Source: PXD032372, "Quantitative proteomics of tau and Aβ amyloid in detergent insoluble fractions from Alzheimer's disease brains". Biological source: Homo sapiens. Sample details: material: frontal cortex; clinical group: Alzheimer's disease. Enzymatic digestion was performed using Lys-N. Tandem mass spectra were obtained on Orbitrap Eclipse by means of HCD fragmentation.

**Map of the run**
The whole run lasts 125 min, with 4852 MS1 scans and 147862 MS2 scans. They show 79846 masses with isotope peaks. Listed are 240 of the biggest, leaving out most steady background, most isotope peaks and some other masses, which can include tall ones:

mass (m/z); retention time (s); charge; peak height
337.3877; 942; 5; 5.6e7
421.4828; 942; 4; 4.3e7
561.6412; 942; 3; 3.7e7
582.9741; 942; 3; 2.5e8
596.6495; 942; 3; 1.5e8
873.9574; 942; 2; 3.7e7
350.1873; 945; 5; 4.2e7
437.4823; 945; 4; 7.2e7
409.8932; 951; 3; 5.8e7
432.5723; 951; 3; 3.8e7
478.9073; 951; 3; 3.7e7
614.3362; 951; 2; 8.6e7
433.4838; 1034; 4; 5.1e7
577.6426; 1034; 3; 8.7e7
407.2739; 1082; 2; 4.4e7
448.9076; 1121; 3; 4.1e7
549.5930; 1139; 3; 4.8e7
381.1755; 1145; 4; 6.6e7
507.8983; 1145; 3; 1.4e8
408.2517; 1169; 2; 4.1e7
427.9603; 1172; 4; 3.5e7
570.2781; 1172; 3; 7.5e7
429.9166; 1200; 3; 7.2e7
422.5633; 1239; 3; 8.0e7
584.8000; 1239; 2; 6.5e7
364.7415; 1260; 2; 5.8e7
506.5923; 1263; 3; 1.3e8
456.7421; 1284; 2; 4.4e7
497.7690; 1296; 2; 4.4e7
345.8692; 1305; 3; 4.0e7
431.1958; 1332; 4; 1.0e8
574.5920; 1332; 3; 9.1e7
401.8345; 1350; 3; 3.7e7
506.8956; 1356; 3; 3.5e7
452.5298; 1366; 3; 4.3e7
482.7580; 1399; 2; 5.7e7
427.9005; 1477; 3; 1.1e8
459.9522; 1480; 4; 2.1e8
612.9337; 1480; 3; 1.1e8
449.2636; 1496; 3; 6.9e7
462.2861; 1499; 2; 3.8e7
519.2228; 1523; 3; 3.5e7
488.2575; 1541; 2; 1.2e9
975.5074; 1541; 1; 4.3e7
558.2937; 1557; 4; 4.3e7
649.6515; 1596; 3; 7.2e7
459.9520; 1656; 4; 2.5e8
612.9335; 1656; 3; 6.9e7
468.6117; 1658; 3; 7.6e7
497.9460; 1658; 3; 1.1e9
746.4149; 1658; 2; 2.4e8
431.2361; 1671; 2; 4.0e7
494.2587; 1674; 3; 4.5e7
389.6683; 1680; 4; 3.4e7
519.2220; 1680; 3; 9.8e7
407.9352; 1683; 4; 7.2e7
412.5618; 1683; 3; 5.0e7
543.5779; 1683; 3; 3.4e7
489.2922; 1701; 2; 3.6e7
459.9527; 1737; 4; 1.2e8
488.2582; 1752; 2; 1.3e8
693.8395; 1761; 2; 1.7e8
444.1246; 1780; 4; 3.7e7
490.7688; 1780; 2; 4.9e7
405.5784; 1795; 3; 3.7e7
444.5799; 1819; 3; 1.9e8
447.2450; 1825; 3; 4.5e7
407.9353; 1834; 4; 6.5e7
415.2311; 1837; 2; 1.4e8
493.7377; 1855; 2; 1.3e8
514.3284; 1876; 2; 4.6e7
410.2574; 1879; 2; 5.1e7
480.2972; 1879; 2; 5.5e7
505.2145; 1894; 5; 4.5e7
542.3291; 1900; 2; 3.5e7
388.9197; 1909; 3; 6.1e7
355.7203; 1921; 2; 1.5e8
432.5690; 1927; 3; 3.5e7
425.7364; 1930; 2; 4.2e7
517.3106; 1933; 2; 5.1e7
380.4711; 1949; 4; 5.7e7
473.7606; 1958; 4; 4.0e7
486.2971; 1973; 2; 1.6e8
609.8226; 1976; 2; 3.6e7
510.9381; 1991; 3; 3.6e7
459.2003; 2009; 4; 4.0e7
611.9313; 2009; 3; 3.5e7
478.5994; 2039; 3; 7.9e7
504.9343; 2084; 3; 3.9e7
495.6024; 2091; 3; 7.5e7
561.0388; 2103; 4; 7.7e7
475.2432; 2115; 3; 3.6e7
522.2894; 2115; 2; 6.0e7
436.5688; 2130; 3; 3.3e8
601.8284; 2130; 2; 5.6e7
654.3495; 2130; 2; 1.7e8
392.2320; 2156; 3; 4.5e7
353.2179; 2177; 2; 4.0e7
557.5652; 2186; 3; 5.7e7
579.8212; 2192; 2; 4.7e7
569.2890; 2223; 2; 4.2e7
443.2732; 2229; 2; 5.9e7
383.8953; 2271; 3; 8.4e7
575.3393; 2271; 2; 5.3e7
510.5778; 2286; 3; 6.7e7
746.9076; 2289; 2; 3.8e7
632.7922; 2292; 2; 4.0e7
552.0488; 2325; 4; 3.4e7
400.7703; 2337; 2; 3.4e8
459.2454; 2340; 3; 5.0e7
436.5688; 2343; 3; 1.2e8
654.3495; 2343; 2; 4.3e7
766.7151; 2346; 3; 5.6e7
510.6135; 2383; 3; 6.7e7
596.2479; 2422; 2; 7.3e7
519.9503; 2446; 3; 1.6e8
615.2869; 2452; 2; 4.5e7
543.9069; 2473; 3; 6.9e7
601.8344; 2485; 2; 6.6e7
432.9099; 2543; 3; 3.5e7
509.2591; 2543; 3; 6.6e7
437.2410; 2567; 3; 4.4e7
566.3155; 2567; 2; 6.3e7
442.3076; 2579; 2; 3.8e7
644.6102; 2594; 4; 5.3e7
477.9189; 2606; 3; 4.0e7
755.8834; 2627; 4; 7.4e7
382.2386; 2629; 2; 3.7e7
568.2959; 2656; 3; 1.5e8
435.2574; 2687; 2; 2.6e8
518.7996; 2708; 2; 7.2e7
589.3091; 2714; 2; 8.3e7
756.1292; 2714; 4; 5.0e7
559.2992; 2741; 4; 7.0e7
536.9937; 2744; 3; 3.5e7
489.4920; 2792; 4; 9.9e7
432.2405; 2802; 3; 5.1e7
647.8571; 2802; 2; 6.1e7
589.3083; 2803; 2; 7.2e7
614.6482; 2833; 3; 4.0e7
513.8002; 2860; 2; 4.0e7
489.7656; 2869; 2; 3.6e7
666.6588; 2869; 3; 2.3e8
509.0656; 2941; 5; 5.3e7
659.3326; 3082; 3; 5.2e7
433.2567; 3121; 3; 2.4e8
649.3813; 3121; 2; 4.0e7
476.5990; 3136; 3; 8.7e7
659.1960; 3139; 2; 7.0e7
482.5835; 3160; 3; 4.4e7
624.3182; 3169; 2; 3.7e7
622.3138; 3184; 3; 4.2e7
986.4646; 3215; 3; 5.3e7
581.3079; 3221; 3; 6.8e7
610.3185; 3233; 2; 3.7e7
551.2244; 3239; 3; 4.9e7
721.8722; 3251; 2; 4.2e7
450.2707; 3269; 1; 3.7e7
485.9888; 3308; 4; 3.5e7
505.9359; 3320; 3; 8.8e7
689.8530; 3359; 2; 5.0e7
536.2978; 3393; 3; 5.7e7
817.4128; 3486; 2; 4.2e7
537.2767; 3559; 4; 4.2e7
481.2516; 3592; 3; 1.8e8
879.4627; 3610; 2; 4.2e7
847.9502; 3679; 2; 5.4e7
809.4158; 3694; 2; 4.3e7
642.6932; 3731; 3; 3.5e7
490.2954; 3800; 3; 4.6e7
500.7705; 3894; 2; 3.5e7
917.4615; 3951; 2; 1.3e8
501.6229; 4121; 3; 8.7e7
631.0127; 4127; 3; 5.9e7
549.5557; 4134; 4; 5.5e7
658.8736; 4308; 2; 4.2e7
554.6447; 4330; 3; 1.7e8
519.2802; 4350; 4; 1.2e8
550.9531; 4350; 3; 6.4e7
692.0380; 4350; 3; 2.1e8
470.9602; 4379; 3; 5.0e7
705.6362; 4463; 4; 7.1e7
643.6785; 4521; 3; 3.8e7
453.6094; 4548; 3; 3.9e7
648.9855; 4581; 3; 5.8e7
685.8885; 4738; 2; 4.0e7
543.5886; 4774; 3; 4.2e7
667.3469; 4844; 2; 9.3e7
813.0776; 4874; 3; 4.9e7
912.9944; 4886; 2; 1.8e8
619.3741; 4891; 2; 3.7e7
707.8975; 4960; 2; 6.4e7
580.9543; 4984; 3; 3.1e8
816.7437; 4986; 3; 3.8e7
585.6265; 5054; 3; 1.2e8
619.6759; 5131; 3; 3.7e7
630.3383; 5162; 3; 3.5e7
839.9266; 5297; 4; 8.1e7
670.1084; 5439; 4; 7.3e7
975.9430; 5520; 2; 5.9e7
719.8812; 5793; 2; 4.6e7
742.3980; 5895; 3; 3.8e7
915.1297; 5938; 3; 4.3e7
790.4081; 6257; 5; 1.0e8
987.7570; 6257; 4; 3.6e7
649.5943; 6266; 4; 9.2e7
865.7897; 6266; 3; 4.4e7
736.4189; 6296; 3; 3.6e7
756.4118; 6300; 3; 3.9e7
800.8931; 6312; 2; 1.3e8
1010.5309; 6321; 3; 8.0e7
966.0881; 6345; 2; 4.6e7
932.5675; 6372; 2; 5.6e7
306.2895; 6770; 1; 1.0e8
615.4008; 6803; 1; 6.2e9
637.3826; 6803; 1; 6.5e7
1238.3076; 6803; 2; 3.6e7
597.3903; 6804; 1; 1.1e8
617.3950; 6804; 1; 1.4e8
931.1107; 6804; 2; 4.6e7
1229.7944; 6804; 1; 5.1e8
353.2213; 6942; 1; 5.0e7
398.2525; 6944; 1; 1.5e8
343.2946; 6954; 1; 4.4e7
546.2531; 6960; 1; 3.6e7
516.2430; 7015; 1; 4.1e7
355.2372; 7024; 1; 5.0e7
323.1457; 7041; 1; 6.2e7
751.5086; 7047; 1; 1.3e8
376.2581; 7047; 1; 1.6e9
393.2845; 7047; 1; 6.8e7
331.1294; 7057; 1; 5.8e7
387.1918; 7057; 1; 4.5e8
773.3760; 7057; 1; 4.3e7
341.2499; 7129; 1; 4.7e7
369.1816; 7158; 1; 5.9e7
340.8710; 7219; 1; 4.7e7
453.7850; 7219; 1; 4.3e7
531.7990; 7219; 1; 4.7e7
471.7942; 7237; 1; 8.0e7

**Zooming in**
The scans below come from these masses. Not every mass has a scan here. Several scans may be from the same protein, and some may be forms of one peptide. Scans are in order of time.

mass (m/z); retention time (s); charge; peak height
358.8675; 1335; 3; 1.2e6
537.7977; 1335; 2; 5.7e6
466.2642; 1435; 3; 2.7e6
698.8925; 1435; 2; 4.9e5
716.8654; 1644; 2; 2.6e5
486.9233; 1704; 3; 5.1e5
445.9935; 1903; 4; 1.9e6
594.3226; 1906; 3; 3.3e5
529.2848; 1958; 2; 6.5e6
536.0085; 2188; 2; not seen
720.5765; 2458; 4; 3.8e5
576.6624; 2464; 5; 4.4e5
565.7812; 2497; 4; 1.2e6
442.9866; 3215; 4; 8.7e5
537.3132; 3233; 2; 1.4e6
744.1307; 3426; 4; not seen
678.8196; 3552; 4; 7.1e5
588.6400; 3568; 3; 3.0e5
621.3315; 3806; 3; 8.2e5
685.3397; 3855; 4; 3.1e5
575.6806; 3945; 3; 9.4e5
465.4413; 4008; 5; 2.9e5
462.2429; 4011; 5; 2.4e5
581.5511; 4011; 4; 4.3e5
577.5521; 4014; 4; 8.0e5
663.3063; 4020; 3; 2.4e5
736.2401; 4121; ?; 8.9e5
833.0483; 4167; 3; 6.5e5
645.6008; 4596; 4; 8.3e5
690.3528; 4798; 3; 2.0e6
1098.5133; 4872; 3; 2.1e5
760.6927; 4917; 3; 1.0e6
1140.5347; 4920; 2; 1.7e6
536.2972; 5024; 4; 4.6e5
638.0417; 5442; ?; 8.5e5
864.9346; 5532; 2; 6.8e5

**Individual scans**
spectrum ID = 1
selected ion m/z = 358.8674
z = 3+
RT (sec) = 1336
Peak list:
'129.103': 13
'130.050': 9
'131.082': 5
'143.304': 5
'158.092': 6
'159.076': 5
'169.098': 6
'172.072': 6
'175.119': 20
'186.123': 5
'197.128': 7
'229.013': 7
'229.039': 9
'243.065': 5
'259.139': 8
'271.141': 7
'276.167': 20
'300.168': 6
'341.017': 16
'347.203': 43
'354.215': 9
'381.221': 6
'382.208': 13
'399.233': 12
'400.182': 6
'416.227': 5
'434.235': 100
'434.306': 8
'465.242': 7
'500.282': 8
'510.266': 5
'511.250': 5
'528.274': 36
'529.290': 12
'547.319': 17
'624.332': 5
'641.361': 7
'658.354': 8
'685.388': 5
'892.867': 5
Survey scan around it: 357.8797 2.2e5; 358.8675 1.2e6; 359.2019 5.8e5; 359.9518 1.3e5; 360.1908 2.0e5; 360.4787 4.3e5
Explained peaks:
175.119,y1
276.167,y2
347.203,y3
434.235,y4
547.319,y5
300.168,b3
399.233,b4
528.274,b5
641.361,b6
158.092,y1-NH3
259.139,y2-NH3
416.227,y4-H2O
658.354,y6-H2O
465.242,y9-NH3++
381.221,b4-H2O
382.208,b4-NH3
510.266,b5-H2O
511.250,b5-NH3
624.332,b6-NH3
500.282,a5
131.082,int SA-CO
159.076,int SA
172.072,int NG
271.141,int NGV
400.182,int NGVE
Sequence: KNGVELSATR
Reliability: near certain, 98%
Source protein: Neuroplastin (NPTN, Q9Y639)

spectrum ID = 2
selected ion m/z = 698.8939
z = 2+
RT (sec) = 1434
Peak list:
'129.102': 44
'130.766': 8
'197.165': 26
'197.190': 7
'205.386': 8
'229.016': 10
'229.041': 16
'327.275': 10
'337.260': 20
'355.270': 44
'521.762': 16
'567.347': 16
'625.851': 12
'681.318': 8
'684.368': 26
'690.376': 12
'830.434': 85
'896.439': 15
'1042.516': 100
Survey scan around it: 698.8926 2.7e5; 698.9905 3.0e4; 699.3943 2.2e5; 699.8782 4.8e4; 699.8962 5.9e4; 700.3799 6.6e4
Explained peaks:
830.434,y7
1042.516,y9
521.762,y9++
355.270,b3
567.347,b5
625.851,b11++
337.260,b3-H2O
327.275,a3
690.376,precursor-NH3++
681.318,int PDPKNE
684.368,int PKNESK
Sequence: KLIPDPKNESKQ
Reliability: very likely, 90%
Source protein: Protein kinase C alpha type (PRKCA, P17252)

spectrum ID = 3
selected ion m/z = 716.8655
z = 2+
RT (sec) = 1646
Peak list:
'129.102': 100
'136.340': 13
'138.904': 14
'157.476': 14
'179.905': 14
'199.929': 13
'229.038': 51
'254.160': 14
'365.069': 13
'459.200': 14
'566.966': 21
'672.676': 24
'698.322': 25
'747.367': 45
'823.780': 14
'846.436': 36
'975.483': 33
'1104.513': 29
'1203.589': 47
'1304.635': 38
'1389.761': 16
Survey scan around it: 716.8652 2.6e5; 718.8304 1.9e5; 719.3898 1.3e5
Explained peaks:
747.367,y6
846.436,y7
975.483,y8
1104.513,y9
1203.589,y10
1304.635,y11
Sequence: KTVEEVTVERNE
Reliability: near certain, 99%
Source protein: Tight junction protein 1 (TJP1, Q07157)

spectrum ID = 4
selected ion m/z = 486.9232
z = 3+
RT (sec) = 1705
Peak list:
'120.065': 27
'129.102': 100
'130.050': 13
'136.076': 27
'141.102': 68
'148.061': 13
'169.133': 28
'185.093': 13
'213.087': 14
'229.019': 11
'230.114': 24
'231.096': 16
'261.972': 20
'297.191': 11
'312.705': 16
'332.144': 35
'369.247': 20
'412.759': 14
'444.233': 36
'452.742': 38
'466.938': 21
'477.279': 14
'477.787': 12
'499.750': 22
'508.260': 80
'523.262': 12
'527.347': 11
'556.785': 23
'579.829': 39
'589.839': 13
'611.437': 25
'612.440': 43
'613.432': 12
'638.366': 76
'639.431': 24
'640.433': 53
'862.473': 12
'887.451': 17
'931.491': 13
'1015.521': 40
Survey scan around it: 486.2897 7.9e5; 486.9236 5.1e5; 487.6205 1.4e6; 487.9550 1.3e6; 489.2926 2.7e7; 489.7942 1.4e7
Explained peaks:
120.065,y1
887.451,b8
444.233,b8++
1015.521,b9
508.260,b9++
556.785,b10++
230.114,y2-H2O
231.096,y2-NH3
499.750,b9-NH3++
Sequence: KSREDLSAQPVQT
Reliability: very likely, 90%
Source protein: Tight junction protein 1 (TJP1, Q07157)

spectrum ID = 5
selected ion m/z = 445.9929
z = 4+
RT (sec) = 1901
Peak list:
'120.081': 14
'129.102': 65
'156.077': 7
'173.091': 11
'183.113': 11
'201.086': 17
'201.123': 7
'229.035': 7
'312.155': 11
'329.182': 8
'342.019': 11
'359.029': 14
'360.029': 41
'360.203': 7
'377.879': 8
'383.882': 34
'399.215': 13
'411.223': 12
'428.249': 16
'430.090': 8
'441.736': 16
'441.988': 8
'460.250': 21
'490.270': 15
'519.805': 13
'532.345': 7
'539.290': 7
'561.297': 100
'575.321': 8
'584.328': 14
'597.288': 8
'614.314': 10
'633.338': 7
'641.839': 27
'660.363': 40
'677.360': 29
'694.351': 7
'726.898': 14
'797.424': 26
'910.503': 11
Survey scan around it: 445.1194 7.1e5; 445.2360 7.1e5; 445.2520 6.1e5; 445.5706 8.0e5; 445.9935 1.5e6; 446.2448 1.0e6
Explained peaks:
460.250,y4
561.297,y5
660.363,y6
797.424,y7
399.215,y7++
910.503,y8
519.805,y9++
584.328,y10++
641.839,y11++
677.360,y12++
726.898,y13++
329.182,b3
428.249,b4
614.314,b6
575.321,y10-H2O++
183.113,b2-NH3
312.155,b3-NH3
411.223,b4-NH3
597.288,b6-NH3
441.736,precursor-NH3++++
173.091,int AE-CO
201.086,int AE
201.123,int VT
441.988,precursor-NH3++++ M+1
Sequence: KAEVADEKLHVTVRDA
Reliability: near certain, 99%
Source protein: Protein kinase C alpha type (PRKCA, P17252)

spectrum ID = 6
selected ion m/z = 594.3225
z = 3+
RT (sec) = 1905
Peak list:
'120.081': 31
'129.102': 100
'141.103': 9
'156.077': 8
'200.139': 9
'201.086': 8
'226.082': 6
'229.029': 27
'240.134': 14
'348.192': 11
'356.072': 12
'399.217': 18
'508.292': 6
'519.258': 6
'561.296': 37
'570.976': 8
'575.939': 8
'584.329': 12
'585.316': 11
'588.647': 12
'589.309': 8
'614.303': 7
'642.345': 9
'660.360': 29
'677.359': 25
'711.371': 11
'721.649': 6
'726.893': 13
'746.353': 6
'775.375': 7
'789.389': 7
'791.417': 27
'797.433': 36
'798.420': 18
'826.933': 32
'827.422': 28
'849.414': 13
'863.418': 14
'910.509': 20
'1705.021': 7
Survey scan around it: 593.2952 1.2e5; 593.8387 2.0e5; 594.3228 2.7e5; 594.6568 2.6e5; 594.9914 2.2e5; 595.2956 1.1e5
The same neutral mass as scan 5, at another charge and at about the same time. Recurring here: scan 5's y5, y6, y7, y7++, y8, y10++, y12++ and y13++.
Explained peaks:
561.296,y5
660.360,y6
797.433,y7
399.217,y7++
910.509,y8
584.329,y10++
677.359,y12++
726.893,y13++
791.417,y14++
826.933,y15++
200.139,b2
614.303,b6
642.345,y6-H2O
588.647,precursor-NH3+++
201.086,int AE
Sequence: KAEVADEKLHVTVRDA
Reliability: near certain, 99%
Source protein: Protein kinase C alpha type (PRKCA, P17252)

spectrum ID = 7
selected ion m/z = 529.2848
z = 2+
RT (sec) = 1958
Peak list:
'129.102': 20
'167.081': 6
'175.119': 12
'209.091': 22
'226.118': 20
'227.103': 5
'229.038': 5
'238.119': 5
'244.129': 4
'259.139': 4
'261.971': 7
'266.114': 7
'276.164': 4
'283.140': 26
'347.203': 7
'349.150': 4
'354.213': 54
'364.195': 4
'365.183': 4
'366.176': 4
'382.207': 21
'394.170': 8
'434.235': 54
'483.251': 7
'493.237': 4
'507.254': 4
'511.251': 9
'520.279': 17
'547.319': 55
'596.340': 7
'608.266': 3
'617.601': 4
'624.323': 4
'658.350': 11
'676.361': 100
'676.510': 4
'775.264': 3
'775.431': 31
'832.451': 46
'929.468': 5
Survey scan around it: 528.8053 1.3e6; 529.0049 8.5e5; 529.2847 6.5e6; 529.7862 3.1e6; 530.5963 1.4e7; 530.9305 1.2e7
Explained peaks:
175.119,y1
276.164,y2
347.203,y3
434.235,y4
547.319,y5
676.361,y6
775.431,y7
832.451,y8
929.468,y9
226.118,b2
283.140,b3
382.207,b4
511.251,b5
259.139,y2-NH3
658.350,y6-H2O
209.091,b2-NH3
266.114,b3-NH3
364.195,b4-H2O
365.183,b4-NH3
493.237,b5-H2O
354.213,a4
483.251,a5
520.279,precursor-H2O++
Sequence: KN[-17.0265]GVELSATR
Reliability: toss-up, 50%
Source protein: Neuroplastin (NPTN, Q9Y639), if the peptide is right

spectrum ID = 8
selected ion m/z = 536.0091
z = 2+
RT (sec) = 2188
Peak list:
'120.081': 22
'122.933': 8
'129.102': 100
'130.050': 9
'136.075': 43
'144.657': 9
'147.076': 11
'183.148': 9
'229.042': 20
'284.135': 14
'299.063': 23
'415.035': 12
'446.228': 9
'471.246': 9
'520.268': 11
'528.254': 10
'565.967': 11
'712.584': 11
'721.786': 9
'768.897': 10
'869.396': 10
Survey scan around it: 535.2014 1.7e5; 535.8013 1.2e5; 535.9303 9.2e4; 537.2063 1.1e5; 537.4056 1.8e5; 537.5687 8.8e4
Explained peaks: -
Sequence: unknown

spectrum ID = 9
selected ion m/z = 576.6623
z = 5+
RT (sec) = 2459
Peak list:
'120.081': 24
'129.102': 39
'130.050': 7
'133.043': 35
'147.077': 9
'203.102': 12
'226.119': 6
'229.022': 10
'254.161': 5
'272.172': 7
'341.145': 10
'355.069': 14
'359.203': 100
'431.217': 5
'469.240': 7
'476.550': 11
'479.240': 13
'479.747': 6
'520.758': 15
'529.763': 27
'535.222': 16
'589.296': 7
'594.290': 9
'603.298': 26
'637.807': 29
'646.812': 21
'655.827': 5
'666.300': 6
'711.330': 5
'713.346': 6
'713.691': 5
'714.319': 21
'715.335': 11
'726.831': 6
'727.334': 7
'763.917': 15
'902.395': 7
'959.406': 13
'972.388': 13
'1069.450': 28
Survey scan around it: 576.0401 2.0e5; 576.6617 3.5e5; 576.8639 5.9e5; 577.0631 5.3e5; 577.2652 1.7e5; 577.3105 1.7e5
Explained peaks:
359.203,y3
959.406,y9
714.319,y14++
476.550,y14+++
711.330,b5
479.240,b7++
529.763,b8++
603.298,b9++
646.812,b10++
726.831,b11++
520.758,b8-H2O++
594.290,b9-H2O++
637.807,b10-H2O++
226.119,int PGA
254.161,int PR
341.145,int PGAD
469.240,int PGADK
120.081,immonium F
133.043,immonium C(cam)
727.334,b11++ M+1
Sequence: KRC[+57.0215]HEFVTFSC[+57.0215]PGADKGPDTDDPRS
Reliability: very likely, 90%
Source protein: Protein kinase C alpha type (PRKCA, P17252)

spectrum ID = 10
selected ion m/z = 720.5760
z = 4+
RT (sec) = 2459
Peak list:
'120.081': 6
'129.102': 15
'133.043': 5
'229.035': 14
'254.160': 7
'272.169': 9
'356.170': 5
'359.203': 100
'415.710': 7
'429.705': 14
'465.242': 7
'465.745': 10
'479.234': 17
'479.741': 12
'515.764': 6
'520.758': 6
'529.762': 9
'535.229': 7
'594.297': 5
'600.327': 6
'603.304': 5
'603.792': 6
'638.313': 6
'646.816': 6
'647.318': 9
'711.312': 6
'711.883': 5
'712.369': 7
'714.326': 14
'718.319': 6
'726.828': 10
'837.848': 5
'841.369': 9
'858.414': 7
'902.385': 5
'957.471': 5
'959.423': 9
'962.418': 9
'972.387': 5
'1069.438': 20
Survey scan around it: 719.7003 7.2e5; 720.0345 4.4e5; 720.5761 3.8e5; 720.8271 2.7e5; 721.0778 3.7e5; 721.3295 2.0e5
Same neutral mass as scan 9, in a different charge state and at about the same time. The peaks in common include that scan's b7++, b8++, b9++, b10++, b11++, y3, y9 and y14++.
Explained peaks:
359.203,y3
902.385,y8
959.423,y9
714.326,y14++
837.848,y16++
356.170,b5++
858.414,b6
429.705,b6++
957.471,b7
479.234,b7++
529.762,b8++
603.304,b9++
646.816,b10++
726.828,b11++
841.369,b6-NH3
520.758,b8-H2O++
594.297,b9-H2O++
638.313,b10-NH3++
718.319,b11-NH3++
254.160,int PR
120.081,immonium F
133.043,immonium C(cam)
647.318,b10++ M+1
Sequence: KRC[+57.0215]HEFVTFSC[+57.0215]PGADKGPDTDDPRS
Reliability: very likely, 90%
Source protein: Protein kinase C alpha type (PRKCA, P17252)

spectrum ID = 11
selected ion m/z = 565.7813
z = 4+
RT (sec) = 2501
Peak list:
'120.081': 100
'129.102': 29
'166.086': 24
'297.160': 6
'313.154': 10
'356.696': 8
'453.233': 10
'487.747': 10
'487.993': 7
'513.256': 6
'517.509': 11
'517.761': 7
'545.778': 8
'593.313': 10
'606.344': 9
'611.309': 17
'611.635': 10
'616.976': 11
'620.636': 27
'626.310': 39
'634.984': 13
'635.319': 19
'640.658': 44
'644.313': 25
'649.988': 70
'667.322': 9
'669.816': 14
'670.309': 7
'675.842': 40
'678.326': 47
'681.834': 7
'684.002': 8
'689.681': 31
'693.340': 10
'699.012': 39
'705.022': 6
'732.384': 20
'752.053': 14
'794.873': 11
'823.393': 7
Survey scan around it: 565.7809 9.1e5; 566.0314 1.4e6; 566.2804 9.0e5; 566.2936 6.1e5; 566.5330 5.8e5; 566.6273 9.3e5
Explained peaks:
166.086,y1
313.154,y2
453.233,y7++
681.834,y11++
794.873,y13++
823.393,y14++
678.326,b12++
626.310,b16+++
649.988,b17+++
699.012,b18+++
644.313,y10-H2O++
669.816,b12-NH3++
120.081,immonium F
Sequence: KRLGC[+57.0215]GPEGERDVREHAFF
Reliability: very likely, 90%
Source protein: Protein kinase C alpha type (PRKCA, P17252)

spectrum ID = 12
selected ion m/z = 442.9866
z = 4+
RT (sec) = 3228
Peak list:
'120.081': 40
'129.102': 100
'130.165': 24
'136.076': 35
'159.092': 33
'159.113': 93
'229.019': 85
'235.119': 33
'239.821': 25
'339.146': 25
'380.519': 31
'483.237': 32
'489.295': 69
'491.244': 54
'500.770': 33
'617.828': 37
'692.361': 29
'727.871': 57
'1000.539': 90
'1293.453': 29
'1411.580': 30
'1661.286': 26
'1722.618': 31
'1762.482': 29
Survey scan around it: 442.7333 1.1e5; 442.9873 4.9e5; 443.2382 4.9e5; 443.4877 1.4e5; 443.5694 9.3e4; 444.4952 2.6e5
Explained peaks:
489.295,y3
1000.539,y7
500.770,y7++
617.828,y9++
727.871,y11++
491.244,b9++
129.102,y1-H2O
136.076,immonium Y
159.092,immonium W
Sequence: KSVGYPHPDWIWRK
Reliability: very likely, 90%
Source protein: Neuroplastin (NPTN, Q9Y639)

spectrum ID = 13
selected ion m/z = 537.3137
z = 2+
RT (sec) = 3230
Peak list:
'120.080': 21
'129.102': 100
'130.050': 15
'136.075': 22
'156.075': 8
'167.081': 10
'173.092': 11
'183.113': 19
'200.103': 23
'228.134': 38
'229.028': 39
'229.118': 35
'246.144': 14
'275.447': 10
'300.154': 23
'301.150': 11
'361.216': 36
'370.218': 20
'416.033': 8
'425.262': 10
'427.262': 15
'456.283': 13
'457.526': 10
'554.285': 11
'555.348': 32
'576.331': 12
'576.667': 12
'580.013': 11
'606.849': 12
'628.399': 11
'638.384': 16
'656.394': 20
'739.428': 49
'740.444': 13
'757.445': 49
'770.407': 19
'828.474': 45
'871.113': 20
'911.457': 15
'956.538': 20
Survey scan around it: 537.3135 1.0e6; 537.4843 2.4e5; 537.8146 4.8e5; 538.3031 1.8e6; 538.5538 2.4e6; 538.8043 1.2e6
Explained peaks:
246.144,y2
456.283,b4
555.348,b5
656.394,b6
757.445,b7
828.474,b8
956.538,b9
228.134,y2-H2O
229.118,y2-NH3
300.154,y3-NH3
638.384,b6-H2O
739.428,b7-H2O
370.218,b7-H2O++
628.399,a6
301.150,int TAQ
Sequence: KLVDVTTAQV
Reliability: near certain, 99%
Source protein: Isoform 2 of D-glutamate cyclase, mitochondrial (DGLUCY, Q7Z3D6-2) (or a close relative)

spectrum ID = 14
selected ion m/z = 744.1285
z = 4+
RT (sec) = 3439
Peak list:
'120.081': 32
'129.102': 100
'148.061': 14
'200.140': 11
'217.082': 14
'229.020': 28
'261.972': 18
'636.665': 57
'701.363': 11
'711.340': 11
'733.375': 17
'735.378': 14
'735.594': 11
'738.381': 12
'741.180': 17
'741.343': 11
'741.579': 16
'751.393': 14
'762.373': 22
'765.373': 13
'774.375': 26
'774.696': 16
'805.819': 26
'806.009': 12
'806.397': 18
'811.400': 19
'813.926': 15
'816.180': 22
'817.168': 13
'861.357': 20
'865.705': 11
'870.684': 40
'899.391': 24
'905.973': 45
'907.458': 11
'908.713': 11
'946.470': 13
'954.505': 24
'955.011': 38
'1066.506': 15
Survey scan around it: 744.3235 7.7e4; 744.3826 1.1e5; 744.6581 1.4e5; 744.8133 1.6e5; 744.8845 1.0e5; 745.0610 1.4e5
Explained peaks:
813.926,y14++
905.973,y16++
954.505,y17++
636.665,y17+++
200.140,b2
811.400,b8
1066.506,b11
955.011,y17++ M+1
Sequence: KAPAGQEEPGTPPSSPLSAEQLDRIQRN
Reliability: toss-up, 60%
Source protein: Uracil-DNA glycosylase (UNG, P13051), if the peptide is right

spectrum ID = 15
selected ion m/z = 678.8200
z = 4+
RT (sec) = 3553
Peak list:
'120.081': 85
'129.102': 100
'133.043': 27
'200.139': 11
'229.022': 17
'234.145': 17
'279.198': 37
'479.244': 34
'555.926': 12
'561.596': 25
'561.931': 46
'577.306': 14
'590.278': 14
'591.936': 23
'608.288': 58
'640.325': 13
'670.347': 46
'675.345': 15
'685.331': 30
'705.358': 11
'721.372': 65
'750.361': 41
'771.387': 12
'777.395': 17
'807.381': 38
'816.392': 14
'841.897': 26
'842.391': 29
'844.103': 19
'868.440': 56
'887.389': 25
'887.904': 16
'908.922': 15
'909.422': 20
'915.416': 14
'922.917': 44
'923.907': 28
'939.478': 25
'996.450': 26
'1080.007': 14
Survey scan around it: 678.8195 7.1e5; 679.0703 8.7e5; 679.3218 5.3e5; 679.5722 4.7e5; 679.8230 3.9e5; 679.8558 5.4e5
Explained peaks:
234.145,y2
479.244,y5
608.288,y6
721.372,y7
868.440,y8
939.478,y9
685.331,b6
577.306,b10++
670.347,b11++
750.361,b12++
807.381,b13++
887.389,b14++
591.936,b14+++
922.917,b15++
996.450,b16++
590.278,y6-H2O
200.139,int AK
120.081,immonium F
133.043,immonium C(cam)
Sequence: KEQGQNLARQWC[+57.0215]NC[+57.0215]AFLESSAKS
Reliability: near certain, 99%
Source protein: Ras-related protein Rap-1A (RAP1A, P62834)

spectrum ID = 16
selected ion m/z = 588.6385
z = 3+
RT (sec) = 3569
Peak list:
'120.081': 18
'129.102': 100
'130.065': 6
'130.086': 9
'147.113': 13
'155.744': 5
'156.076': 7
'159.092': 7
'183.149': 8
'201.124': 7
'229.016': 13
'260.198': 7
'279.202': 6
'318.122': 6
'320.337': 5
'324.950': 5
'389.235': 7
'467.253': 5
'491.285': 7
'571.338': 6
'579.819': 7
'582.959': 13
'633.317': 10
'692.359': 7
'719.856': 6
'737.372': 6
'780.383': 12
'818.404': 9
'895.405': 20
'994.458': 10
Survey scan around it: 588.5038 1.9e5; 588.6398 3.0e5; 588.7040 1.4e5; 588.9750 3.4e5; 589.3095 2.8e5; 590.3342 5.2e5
Explained peaks:
147.113,y1
260.198,y2
389.235,y3
633.317,y5
780.383,y6
895.405,y7
994.458,y8
818.404,y14++
129.102,y1-H2O
130.086,y1-NH3
582.959,precursor-NH3+++
120.081,immonium F
Sequence: KVEDLGKVDFEDEIK
Reliability: near certain, 99%
Source protein: WD repeat-containing protein 48 (WDR48, Q8TAF3)

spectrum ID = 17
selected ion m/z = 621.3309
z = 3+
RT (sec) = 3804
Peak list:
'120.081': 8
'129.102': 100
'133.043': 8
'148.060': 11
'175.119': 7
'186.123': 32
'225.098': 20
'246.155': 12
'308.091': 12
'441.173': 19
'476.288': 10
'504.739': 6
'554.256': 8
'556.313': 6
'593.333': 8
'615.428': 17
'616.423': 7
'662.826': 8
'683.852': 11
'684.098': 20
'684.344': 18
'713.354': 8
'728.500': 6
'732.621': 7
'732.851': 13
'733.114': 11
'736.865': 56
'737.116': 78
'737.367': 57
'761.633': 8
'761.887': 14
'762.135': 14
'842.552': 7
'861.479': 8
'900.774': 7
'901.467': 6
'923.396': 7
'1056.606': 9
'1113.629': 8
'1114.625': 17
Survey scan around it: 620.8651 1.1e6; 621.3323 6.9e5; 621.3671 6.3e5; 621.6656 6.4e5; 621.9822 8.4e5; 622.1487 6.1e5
Explained peaks:
148.060,y1
308.091,y2
923.396,y9
615.428,b5
728.500,b6
842.552,b8
120.081,immonium F
133.043,immonium C(cam)
Sequence: KIIFIIGGPGSGKGTQC[+57.0215]E
Reliability: very likely, 90%
Source protein: Adenylate kinase isoenzyme 5 (AK5, Q9Y6K8)

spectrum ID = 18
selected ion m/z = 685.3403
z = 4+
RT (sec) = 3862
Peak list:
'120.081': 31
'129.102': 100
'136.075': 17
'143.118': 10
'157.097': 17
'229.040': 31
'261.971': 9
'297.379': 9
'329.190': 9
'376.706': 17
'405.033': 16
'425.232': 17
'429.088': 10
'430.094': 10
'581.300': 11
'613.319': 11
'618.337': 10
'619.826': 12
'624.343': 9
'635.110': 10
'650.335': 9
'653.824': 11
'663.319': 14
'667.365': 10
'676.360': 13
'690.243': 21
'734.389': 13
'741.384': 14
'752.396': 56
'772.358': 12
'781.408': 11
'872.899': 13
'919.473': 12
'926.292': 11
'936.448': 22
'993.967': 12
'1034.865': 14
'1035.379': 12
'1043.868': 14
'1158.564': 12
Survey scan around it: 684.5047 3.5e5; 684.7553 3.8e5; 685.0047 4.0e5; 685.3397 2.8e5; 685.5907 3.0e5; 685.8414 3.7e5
Explained peaks:
581.300,y5
781.408,y7
1158.564,y10
993.967,y18++
624.343,b6
752.396,b7
376.706,b7++
425.232,b8++
676.360,y6-H2O
936.448,y17-H2O++
734.389,b7-H2O
120.081,immonium F
Sequence: KSHSLAQPPEFDSGVETFSIHAEKP
Reliability: very likely, 90%
Source protein: Tight junction protein 1 (TJP1, Q07157)

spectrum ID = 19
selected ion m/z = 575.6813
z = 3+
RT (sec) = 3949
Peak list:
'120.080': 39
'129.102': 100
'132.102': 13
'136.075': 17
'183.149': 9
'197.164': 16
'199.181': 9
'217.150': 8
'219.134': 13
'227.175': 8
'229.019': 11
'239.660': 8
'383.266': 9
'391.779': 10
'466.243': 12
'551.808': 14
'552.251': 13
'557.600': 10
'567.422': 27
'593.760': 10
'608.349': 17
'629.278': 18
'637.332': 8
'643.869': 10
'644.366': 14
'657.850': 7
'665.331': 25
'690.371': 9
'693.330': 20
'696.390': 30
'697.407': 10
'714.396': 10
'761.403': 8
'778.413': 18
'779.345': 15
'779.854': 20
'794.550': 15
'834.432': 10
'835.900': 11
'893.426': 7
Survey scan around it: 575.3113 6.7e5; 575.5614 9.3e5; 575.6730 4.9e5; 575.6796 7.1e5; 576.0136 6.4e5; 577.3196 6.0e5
Explained peaks:
132.102,y1
219.134,y2
690.371,y7
834.432,y9
466.243,y10++
567.422,b5
794.550,b8
Sequence: KIILVIGGPGSGKGTQSL
Reliability: very likely, 90%
Source protein: Adenylate kinase isoenzyme 5 (AK5, Q9Y6K8)

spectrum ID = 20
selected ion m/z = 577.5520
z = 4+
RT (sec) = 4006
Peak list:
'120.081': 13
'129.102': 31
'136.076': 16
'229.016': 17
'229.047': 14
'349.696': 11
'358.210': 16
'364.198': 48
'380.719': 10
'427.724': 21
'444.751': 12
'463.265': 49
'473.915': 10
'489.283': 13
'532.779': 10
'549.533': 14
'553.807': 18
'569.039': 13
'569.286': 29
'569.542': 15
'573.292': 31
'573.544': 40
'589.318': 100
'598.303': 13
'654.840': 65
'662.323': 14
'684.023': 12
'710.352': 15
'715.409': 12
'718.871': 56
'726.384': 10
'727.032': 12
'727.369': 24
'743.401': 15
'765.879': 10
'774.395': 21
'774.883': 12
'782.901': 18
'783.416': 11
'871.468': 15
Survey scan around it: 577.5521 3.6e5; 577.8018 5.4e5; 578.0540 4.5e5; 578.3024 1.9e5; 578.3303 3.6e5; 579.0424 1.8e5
Explained peaks:
489.283,y8++
553.807,y9++
589.318,y10++
654.840,y11++
718.871,y12++
782.901,y13++
684.023,y17+++
727.032,y18+++
743.401,b6
871.468,b7
765.879,b13++
710.352,y12-NH3++
774.395,y13-NH3++
726.384,b6-NH3
427.724,b7-NH3++
715.409,a6
573.292,precursor-NH3++++
120.081,immonium F
573.544,precursor-NH3++++ M+1
727.369,y18+++ M+1
Sequence: KERESLQQMAEVTREGFRL
Reliability: near certain, 99%
Source protein: Glucosidase 2 subunit beta (PRKCSH, P14314)

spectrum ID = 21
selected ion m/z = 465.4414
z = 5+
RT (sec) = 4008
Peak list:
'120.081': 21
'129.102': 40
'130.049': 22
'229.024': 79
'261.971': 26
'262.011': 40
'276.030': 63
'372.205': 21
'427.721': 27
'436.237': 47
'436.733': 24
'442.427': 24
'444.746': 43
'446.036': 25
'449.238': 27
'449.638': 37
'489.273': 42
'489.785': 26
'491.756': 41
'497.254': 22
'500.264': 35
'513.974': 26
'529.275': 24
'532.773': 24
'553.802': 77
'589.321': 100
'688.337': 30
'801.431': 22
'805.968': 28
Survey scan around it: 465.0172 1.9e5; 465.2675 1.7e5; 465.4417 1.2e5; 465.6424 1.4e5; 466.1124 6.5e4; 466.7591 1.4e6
Against scan 20, the neutral mass is about 15.99 Da heavier. Recurring here: scan 20's y8++, y9++ and y10++.
Explained peaks:
489.273,y8++
553.802,y9++
589.321,y10++
372.205,b6++
436.237,b7++
500.264,b8++
427.721,b7-NH3++
491.756,b8-NH3++
120.081,immonium F
Sequence: KERESLQQM[+15.9949]AEVTREGFRL
Reliability: very likely, 90%
Source protein: Glucosidase 2 subunit beta (PRKCSH, P14314)

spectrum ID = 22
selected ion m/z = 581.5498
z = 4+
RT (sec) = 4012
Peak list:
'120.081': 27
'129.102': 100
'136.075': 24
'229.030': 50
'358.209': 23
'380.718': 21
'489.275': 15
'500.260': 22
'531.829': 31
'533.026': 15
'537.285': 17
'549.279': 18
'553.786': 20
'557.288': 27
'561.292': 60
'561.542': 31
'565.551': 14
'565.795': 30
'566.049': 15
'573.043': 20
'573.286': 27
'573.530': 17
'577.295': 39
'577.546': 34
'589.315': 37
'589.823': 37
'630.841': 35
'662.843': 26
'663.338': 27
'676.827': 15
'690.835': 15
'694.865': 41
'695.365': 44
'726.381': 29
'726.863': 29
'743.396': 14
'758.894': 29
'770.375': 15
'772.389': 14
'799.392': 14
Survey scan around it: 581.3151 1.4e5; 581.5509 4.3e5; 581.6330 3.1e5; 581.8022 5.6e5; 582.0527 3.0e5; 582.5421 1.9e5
Same neutral mass as scan 21, in a different charge state and at about the same time. Shared peaks include scan 21's b8++, y8++ and y10++.
Explained peaks:
489.275,y8++
589.315,y10++
726.863,y12++
743.396,b6
500.260,b8++
694.865,y12-CH4SO++
726.381,b6-NH3
565.551,precursor-CH4SO++++
577.295,precursor-NH3++++
120.081,immonium F
577.546,precursor-NH3++++ M+1
589.823,y10++ M+1
695.365,y12-CH4SO++ M+1
Sequence: KERESLQQM[+15.9949]AEVTREGFRL
Reliability: very likely, 90%
Source protein: Glucosidase 2 subunit beta (PRKCSH, P14314)

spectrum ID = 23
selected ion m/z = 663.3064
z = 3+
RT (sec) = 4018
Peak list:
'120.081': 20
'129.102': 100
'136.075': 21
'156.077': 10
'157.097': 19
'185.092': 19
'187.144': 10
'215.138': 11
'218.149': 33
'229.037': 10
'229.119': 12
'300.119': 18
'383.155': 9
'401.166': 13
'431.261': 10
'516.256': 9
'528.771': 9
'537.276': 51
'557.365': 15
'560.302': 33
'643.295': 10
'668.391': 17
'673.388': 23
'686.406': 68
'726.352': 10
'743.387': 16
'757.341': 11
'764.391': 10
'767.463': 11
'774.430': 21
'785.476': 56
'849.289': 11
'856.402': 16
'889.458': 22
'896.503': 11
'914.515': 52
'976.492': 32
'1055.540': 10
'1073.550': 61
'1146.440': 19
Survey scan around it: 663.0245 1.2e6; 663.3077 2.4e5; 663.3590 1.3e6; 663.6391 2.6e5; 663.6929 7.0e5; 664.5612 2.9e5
Explained peaks:
849.289,y7
1146.440,y10
516.256,b4
743.387,b6
120.081,b2-H2O++
726.352,b6-NH3
Sequence: KQC[+57.0215]VINVPSLC[+57.0215]GMDHTE
Reliability: very likely, 90%
Source protein: Protein kinase C alpha type (PRKCA, P17252)
Probable co-eluting peptide: KTITLEVEPSDTIENVKA, charge 3, m/z 663.02; its peaks: y2 218.149, y4 431.261, b5 557.365, y5 560.302, y6 673.388, b6 686.406, y7 774.430, b7 785.476, y8 889.458, b8 914.515, y9 976.492, y10 1073.550

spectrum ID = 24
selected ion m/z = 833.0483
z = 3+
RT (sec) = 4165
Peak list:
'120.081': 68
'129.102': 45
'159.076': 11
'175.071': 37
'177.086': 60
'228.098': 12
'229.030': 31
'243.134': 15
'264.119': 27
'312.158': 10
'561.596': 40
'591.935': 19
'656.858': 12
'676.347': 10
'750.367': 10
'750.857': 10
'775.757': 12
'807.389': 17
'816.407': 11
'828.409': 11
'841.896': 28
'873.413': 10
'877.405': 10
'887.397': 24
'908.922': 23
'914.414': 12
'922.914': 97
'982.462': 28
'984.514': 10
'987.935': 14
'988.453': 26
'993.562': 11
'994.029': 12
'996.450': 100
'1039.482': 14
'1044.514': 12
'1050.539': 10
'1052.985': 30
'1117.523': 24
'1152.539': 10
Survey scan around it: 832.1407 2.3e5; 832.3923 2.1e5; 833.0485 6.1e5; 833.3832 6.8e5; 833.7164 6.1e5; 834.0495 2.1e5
Against scan 15, the neutral mass is about 215.13 Da lighter. Recurring here: scan 15's b12++, b13++, b14++, b15++ and b16++. Shifted by that mass: scan 15's y5 to 264.119 (y3 here).
Explained peaks:
177.086,y2
264.119,y3
750.367,b12++
807.389,b13++
887.397,b14++
922.914,b15++
996.450,b16++
1052.985,b17++
1117.523,b18++
159.076,y2-H2O
914.414,b15-NH3++
987.935,b16-NH3++
175.071,int SS
243.134,int LE
120.081,immonium F
Sequence: KEQGQNLARQWC[+57.0215]NC[+57.0215]AFLESSA
Reliability: very likely, 90%
Source protein: Ras-related protein Rap-1A (RAP1A, P62834)

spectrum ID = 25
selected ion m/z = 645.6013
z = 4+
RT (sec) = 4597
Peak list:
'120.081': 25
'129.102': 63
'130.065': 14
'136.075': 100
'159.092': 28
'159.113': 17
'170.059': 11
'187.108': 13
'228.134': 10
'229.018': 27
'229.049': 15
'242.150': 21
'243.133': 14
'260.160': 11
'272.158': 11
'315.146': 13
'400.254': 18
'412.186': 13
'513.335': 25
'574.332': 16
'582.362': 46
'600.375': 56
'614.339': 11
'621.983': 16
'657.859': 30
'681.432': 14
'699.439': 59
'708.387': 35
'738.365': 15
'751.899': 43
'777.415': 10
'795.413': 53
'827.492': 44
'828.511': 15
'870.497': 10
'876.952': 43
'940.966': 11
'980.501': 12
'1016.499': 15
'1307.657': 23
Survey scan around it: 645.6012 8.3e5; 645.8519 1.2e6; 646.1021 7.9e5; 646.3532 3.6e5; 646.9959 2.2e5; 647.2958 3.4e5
Explained peaks:
260.160,y2
574.332,y4
614.339,y10++
657.859,y11++
708.387,y12++
751.899,y13++
795.413,y14++
876.952,y15++
940.966,y16++
400.254,b4
513.335,b5
600.375,b6
699.439,b7
827.492,b8
242.150,y2-H2O
243.133,y2-NH3
582.362,b6-H2O
681.432,b7-H2O
159.113,int SV-CO
187.108,int SV
228.134,int VQ
272.158,int SAL
315.146,int WQ
136.075,immonium Y
159.092,immonium W
Sequence: KSALLSVQYSSTSSDRPVVKWQL
Reliability: near certain, 99%
Source protein: Hepatic and glial cell adhesion molecule (HEPACAM, Q14CZ8)

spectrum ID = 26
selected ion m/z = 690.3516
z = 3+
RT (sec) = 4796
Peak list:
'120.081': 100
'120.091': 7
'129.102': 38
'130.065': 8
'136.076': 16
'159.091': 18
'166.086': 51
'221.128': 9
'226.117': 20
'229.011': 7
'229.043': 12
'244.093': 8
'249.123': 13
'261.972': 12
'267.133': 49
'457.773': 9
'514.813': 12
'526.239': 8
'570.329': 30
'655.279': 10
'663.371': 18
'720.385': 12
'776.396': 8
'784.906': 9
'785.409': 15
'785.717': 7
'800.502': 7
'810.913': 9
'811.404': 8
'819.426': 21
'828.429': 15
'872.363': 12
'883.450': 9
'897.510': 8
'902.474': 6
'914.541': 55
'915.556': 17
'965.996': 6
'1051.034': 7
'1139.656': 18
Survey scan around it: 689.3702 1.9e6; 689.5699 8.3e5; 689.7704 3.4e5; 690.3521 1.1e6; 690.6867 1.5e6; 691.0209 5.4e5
Explained peaks:
166.086,y1
267.133,y2
800.502,b7
914.541,b8
457.773,b8++
1139.656,b10
570.329,b10++
663.371,b11++
720.385,b12++
784.906,b13++
828.429,b14++
249.123,y2-H2O
897.510,b8-NH3
776.396,b13-NH3++
819.426,b14-H2O++
226.117,int PQ
244.093,int NE
526.239,int NPQW
655.279,int PQWNE
120.081,immonium F
159.091,immonium W
785.409,b13++ M+1
Sequence: KTIRSTLNPQWNESFTF
Reliability: near certain, 99%
Source protein: Protein kinase C alpha type (PRKCA, P17252)

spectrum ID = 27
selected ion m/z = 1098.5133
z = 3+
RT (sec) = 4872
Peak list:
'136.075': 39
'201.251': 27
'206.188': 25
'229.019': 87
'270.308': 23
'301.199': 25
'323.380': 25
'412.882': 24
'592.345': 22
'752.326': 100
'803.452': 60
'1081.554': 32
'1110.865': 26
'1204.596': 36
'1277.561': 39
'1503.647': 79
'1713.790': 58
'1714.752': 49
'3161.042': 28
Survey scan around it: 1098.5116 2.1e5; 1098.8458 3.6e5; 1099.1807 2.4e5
Explained peaks:
1277.561,y11
1503.647,y13
752.326,y13++
1713.790,y15
1204.596,b10
136.075,immonium Y
Sequence: KLLNQEEGEYYNVPIPEGDEEGNMELRQ
Reliability: toss-up, 60%
Source protein: Protein kinase C alpha type (PRKCA, P17252), if the peptide is right

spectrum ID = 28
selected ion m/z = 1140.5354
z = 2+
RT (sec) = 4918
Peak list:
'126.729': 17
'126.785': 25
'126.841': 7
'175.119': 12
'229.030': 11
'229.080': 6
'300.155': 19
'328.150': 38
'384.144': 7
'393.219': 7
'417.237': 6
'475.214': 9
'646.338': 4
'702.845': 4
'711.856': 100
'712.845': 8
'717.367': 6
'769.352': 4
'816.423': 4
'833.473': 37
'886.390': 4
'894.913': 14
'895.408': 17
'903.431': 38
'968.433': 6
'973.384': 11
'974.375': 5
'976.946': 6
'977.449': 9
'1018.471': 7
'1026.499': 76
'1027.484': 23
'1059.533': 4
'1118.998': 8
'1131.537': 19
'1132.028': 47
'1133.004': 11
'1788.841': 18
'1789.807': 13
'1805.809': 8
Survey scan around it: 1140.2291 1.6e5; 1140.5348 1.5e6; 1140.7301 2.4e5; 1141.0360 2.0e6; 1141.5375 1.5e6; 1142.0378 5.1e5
Explained peaks:
175.119,y1
393.219,y3
833.473,y7
711.856,y13++
903.431,y17++
976.946,y18++
1026.499,y19++
229.080,b2
328.150,b3
475.214,b4
646.338,y5-NH3
717.367,y6-NH3
1059.533,y9-NH3
702.845,y13-H2O++
1788.841,y17-NH3
894.913,y17-NH3++
968.433,y18-NH3++
300.155,a3
1131.537,precursor-H2O++
1132.028,precursor-NH3++
895.408,y17-NH3++ M+1
977.449,y18++ M+1
Sequence: [+42.0106]-ADVFPGNDSTASQDVANRFAR
Reliability: very likely, 90%
Source protein: Protein kinase C alpha type (PRKCA, P17252)

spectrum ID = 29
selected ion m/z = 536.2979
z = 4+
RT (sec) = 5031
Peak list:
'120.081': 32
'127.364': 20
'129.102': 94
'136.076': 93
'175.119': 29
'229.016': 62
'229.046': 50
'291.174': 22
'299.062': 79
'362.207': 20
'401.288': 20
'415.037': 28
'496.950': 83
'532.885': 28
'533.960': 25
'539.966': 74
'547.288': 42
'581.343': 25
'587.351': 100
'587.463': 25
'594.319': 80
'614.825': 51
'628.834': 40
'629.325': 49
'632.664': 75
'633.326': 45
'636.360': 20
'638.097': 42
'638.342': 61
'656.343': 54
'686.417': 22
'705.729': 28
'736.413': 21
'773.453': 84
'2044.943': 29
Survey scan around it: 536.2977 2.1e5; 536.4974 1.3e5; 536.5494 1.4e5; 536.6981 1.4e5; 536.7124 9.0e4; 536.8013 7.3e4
Explained peaks:
175.119,y1
401.288,y3
587.351,y5
686.417,y6
773.453,y7
547.288,b9++
581.343,b5-NH3
291.174,b5-NH3++
120.081,immonium F
136.076,immonium Y
Sequence: KIAERYGFQYISVGELLR
Reliability: very likely, 90%
Source protein: Adenylate kinase isoenzyme 5 (AK5, Q9Y6K8)

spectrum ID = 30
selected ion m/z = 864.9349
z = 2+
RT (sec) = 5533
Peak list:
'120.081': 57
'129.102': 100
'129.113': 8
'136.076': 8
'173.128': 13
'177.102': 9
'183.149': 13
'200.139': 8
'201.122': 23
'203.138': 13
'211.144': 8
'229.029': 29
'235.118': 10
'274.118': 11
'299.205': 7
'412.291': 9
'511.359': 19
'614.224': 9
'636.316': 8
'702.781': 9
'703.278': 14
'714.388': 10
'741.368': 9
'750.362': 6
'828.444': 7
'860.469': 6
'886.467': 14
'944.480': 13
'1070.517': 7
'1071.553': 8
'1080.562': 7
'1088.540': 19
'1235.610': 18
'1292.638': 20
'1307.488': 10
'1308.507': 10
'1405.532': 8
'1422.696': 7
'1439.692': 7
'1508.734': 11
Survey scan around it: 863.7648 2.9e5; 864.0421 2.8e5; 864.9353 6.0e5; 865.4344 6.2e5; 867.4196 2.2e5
Explained peaks:
203.138,y2
200.139,b2
299.205,b3
412.291,b4
511.359,b5
944.480,b9
1088.540,b11
1235.610,b12
1292.638,b13
1439.692,b14
1070.517,b11-H2O
1508.734,b15-H2O
120.081,immonium F
Sequence: KAVLVTGC[+57.0215]DSGFGFSLA
Reliability: near certain, 99%
Source protein: D-beta-hydroxybutyrate dehydrogenase, mitochondrial (BDH1, Q02338)

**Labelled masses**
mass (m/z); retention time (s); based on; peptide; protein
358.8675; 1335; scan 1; KNGVELSATR; NPTN
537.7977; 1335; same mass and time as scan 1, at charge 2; KNGVELSATR; NPTN
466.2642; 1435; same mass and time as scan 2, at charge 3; KLIPDPKNESKQ; PRKCA
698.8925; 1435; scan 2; KLIPDPKNESKQ; PRKCA
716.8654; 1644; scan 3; KTVEEVTVERNE; TJP1
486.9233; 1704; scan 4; KSREDLSAQPVQT; TJP1
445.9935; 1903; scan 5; KAEVADEKLHVTVRDA; PRKCA
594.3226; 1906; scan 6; KAEVADEKLHVTVRDA; PRKCA
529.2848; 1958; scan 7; KN[-17.0265]GVELSATR (only a guess); NPTN, if the peptide is right
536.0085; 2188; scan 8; no label; -
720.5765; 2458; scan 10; KRC[+57.0215]HEFVTFSC[+57.0215]PGADKGPDTDDPRS; PRKCA
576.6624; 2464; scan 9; KRC[+57.0215]HEFVTFSC[+57.0215]PGADKGPDTDDPRS; PRKCA
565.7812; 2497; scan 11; KRLGC[+57.0215]GPEGERDVREHAFF; PRKCA
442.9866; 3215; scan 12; KSVGYPHPDWIWRK; NPTN
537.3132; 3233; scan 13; KLVDVTTAQV; DGLUCY (or a close relative)
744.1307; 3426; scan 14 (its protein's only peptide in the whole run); KAPAGQEEPGTPPSSPLSAEQLDRIQRN (uncertain); UNG, if the peptide is right (rests on one peptide)
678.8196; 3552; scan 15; KEQGQNLARQWC[+57.0215]NC[+57.0215]AFLESSAKS; RAP1A
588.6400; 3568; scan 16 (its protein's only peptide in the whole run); KVEDLGKVDFEDEIK; WDR48 (rests on one peptide)
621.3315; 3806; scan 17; KIIFIIGGPGSGKGTQC[+57.0215]E; AK5
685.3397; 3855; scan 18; KSHSLAQPPEFDSGVETFSIHAEKP; TJP1
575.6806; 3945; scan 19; KIILVIGGPGSGKGTQSL; AK5
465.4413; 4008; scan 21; KERESLQQM[+15.9949]AEVTREGFRL; PRKCSH
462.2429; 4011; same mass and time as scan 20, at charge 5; KERESLQQMAEVTREGFRL; PRKCSH
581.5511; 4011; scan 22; KERESLQQM[+15.9949]AEVTREGFRL; PRKCSH
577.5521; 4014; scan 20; KERESLQQMAEVTREGFRL; PRKCSH
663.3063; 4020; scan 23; KQC[+57.0215]VINVPSLC[+57.0215]GMDHTE; PRKCA
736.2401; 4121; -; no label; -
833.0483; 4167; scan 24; KEQGQNLARQWC[+57.0215]NC[+57.0215]AFLESSA; RAP1A
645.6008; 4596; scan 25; KSALLSVQYSSTSSDRPVVKWQL; HEPACAM
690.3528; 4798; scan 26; KTIRSTLNPQWNESFTF; PRKCA
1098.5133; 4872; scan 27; KLLNQEEGEYYNVPIPEGDEEGNMELRQ (uncertain); PRKCA, if the peptide is right
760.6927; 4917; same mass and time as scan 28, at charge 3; [+42.0106]-ADVFPGNDSTASQDVANRFAR; PRKCA
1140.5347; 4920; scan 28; [+42.0106]-ADVFPGNDSTASQDVANRFAR; PRKCA
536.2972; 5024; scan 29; KIAERYGFQYISVGELLR; AK5
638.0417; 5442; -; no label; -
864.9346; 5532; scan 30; KAVLVTGC[+57.0215]DSGFGFSLA; BDH1

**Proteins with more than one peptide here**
- Scans 1 and 12: 2 peptides of Neuroplastin (NPTN, Q9Y639). These scans cover residues 186-195 and 260-273 of its 398 residues. Scan 7 may belong here too.
- Scans 2, 5, 6, 9, 10, 11, 23, 26 and 28: 7 peptides of Protein kinase C alpha type (PRKCA, P17252). These scans cover residues 2-22, 76-100, 141-157, 165-180, 199-210, 213-229 and 579-597 of its 672 residues. Scan 27 may belong here too.
- Scans 3, 4 and 18: 3 peptides of Tight junction protein 1 (TJP1, Q07157). These scans cover residues 365-376, 616-628 and 1576-1600 of its 1748 residues.
- Scans 15 and 24: 2 peptides of Ras-related protein Rap-1A (RAP1A, P62834). These scans cover residues 128-150 of its 184 residues.
- Scans 17, 19 and 29: 3 peptides of Adenylate kinase isoenzyme 5 (AK5, Q9Y6K8). These scans cover residues 133-168 and 377-394 of its 562 residues.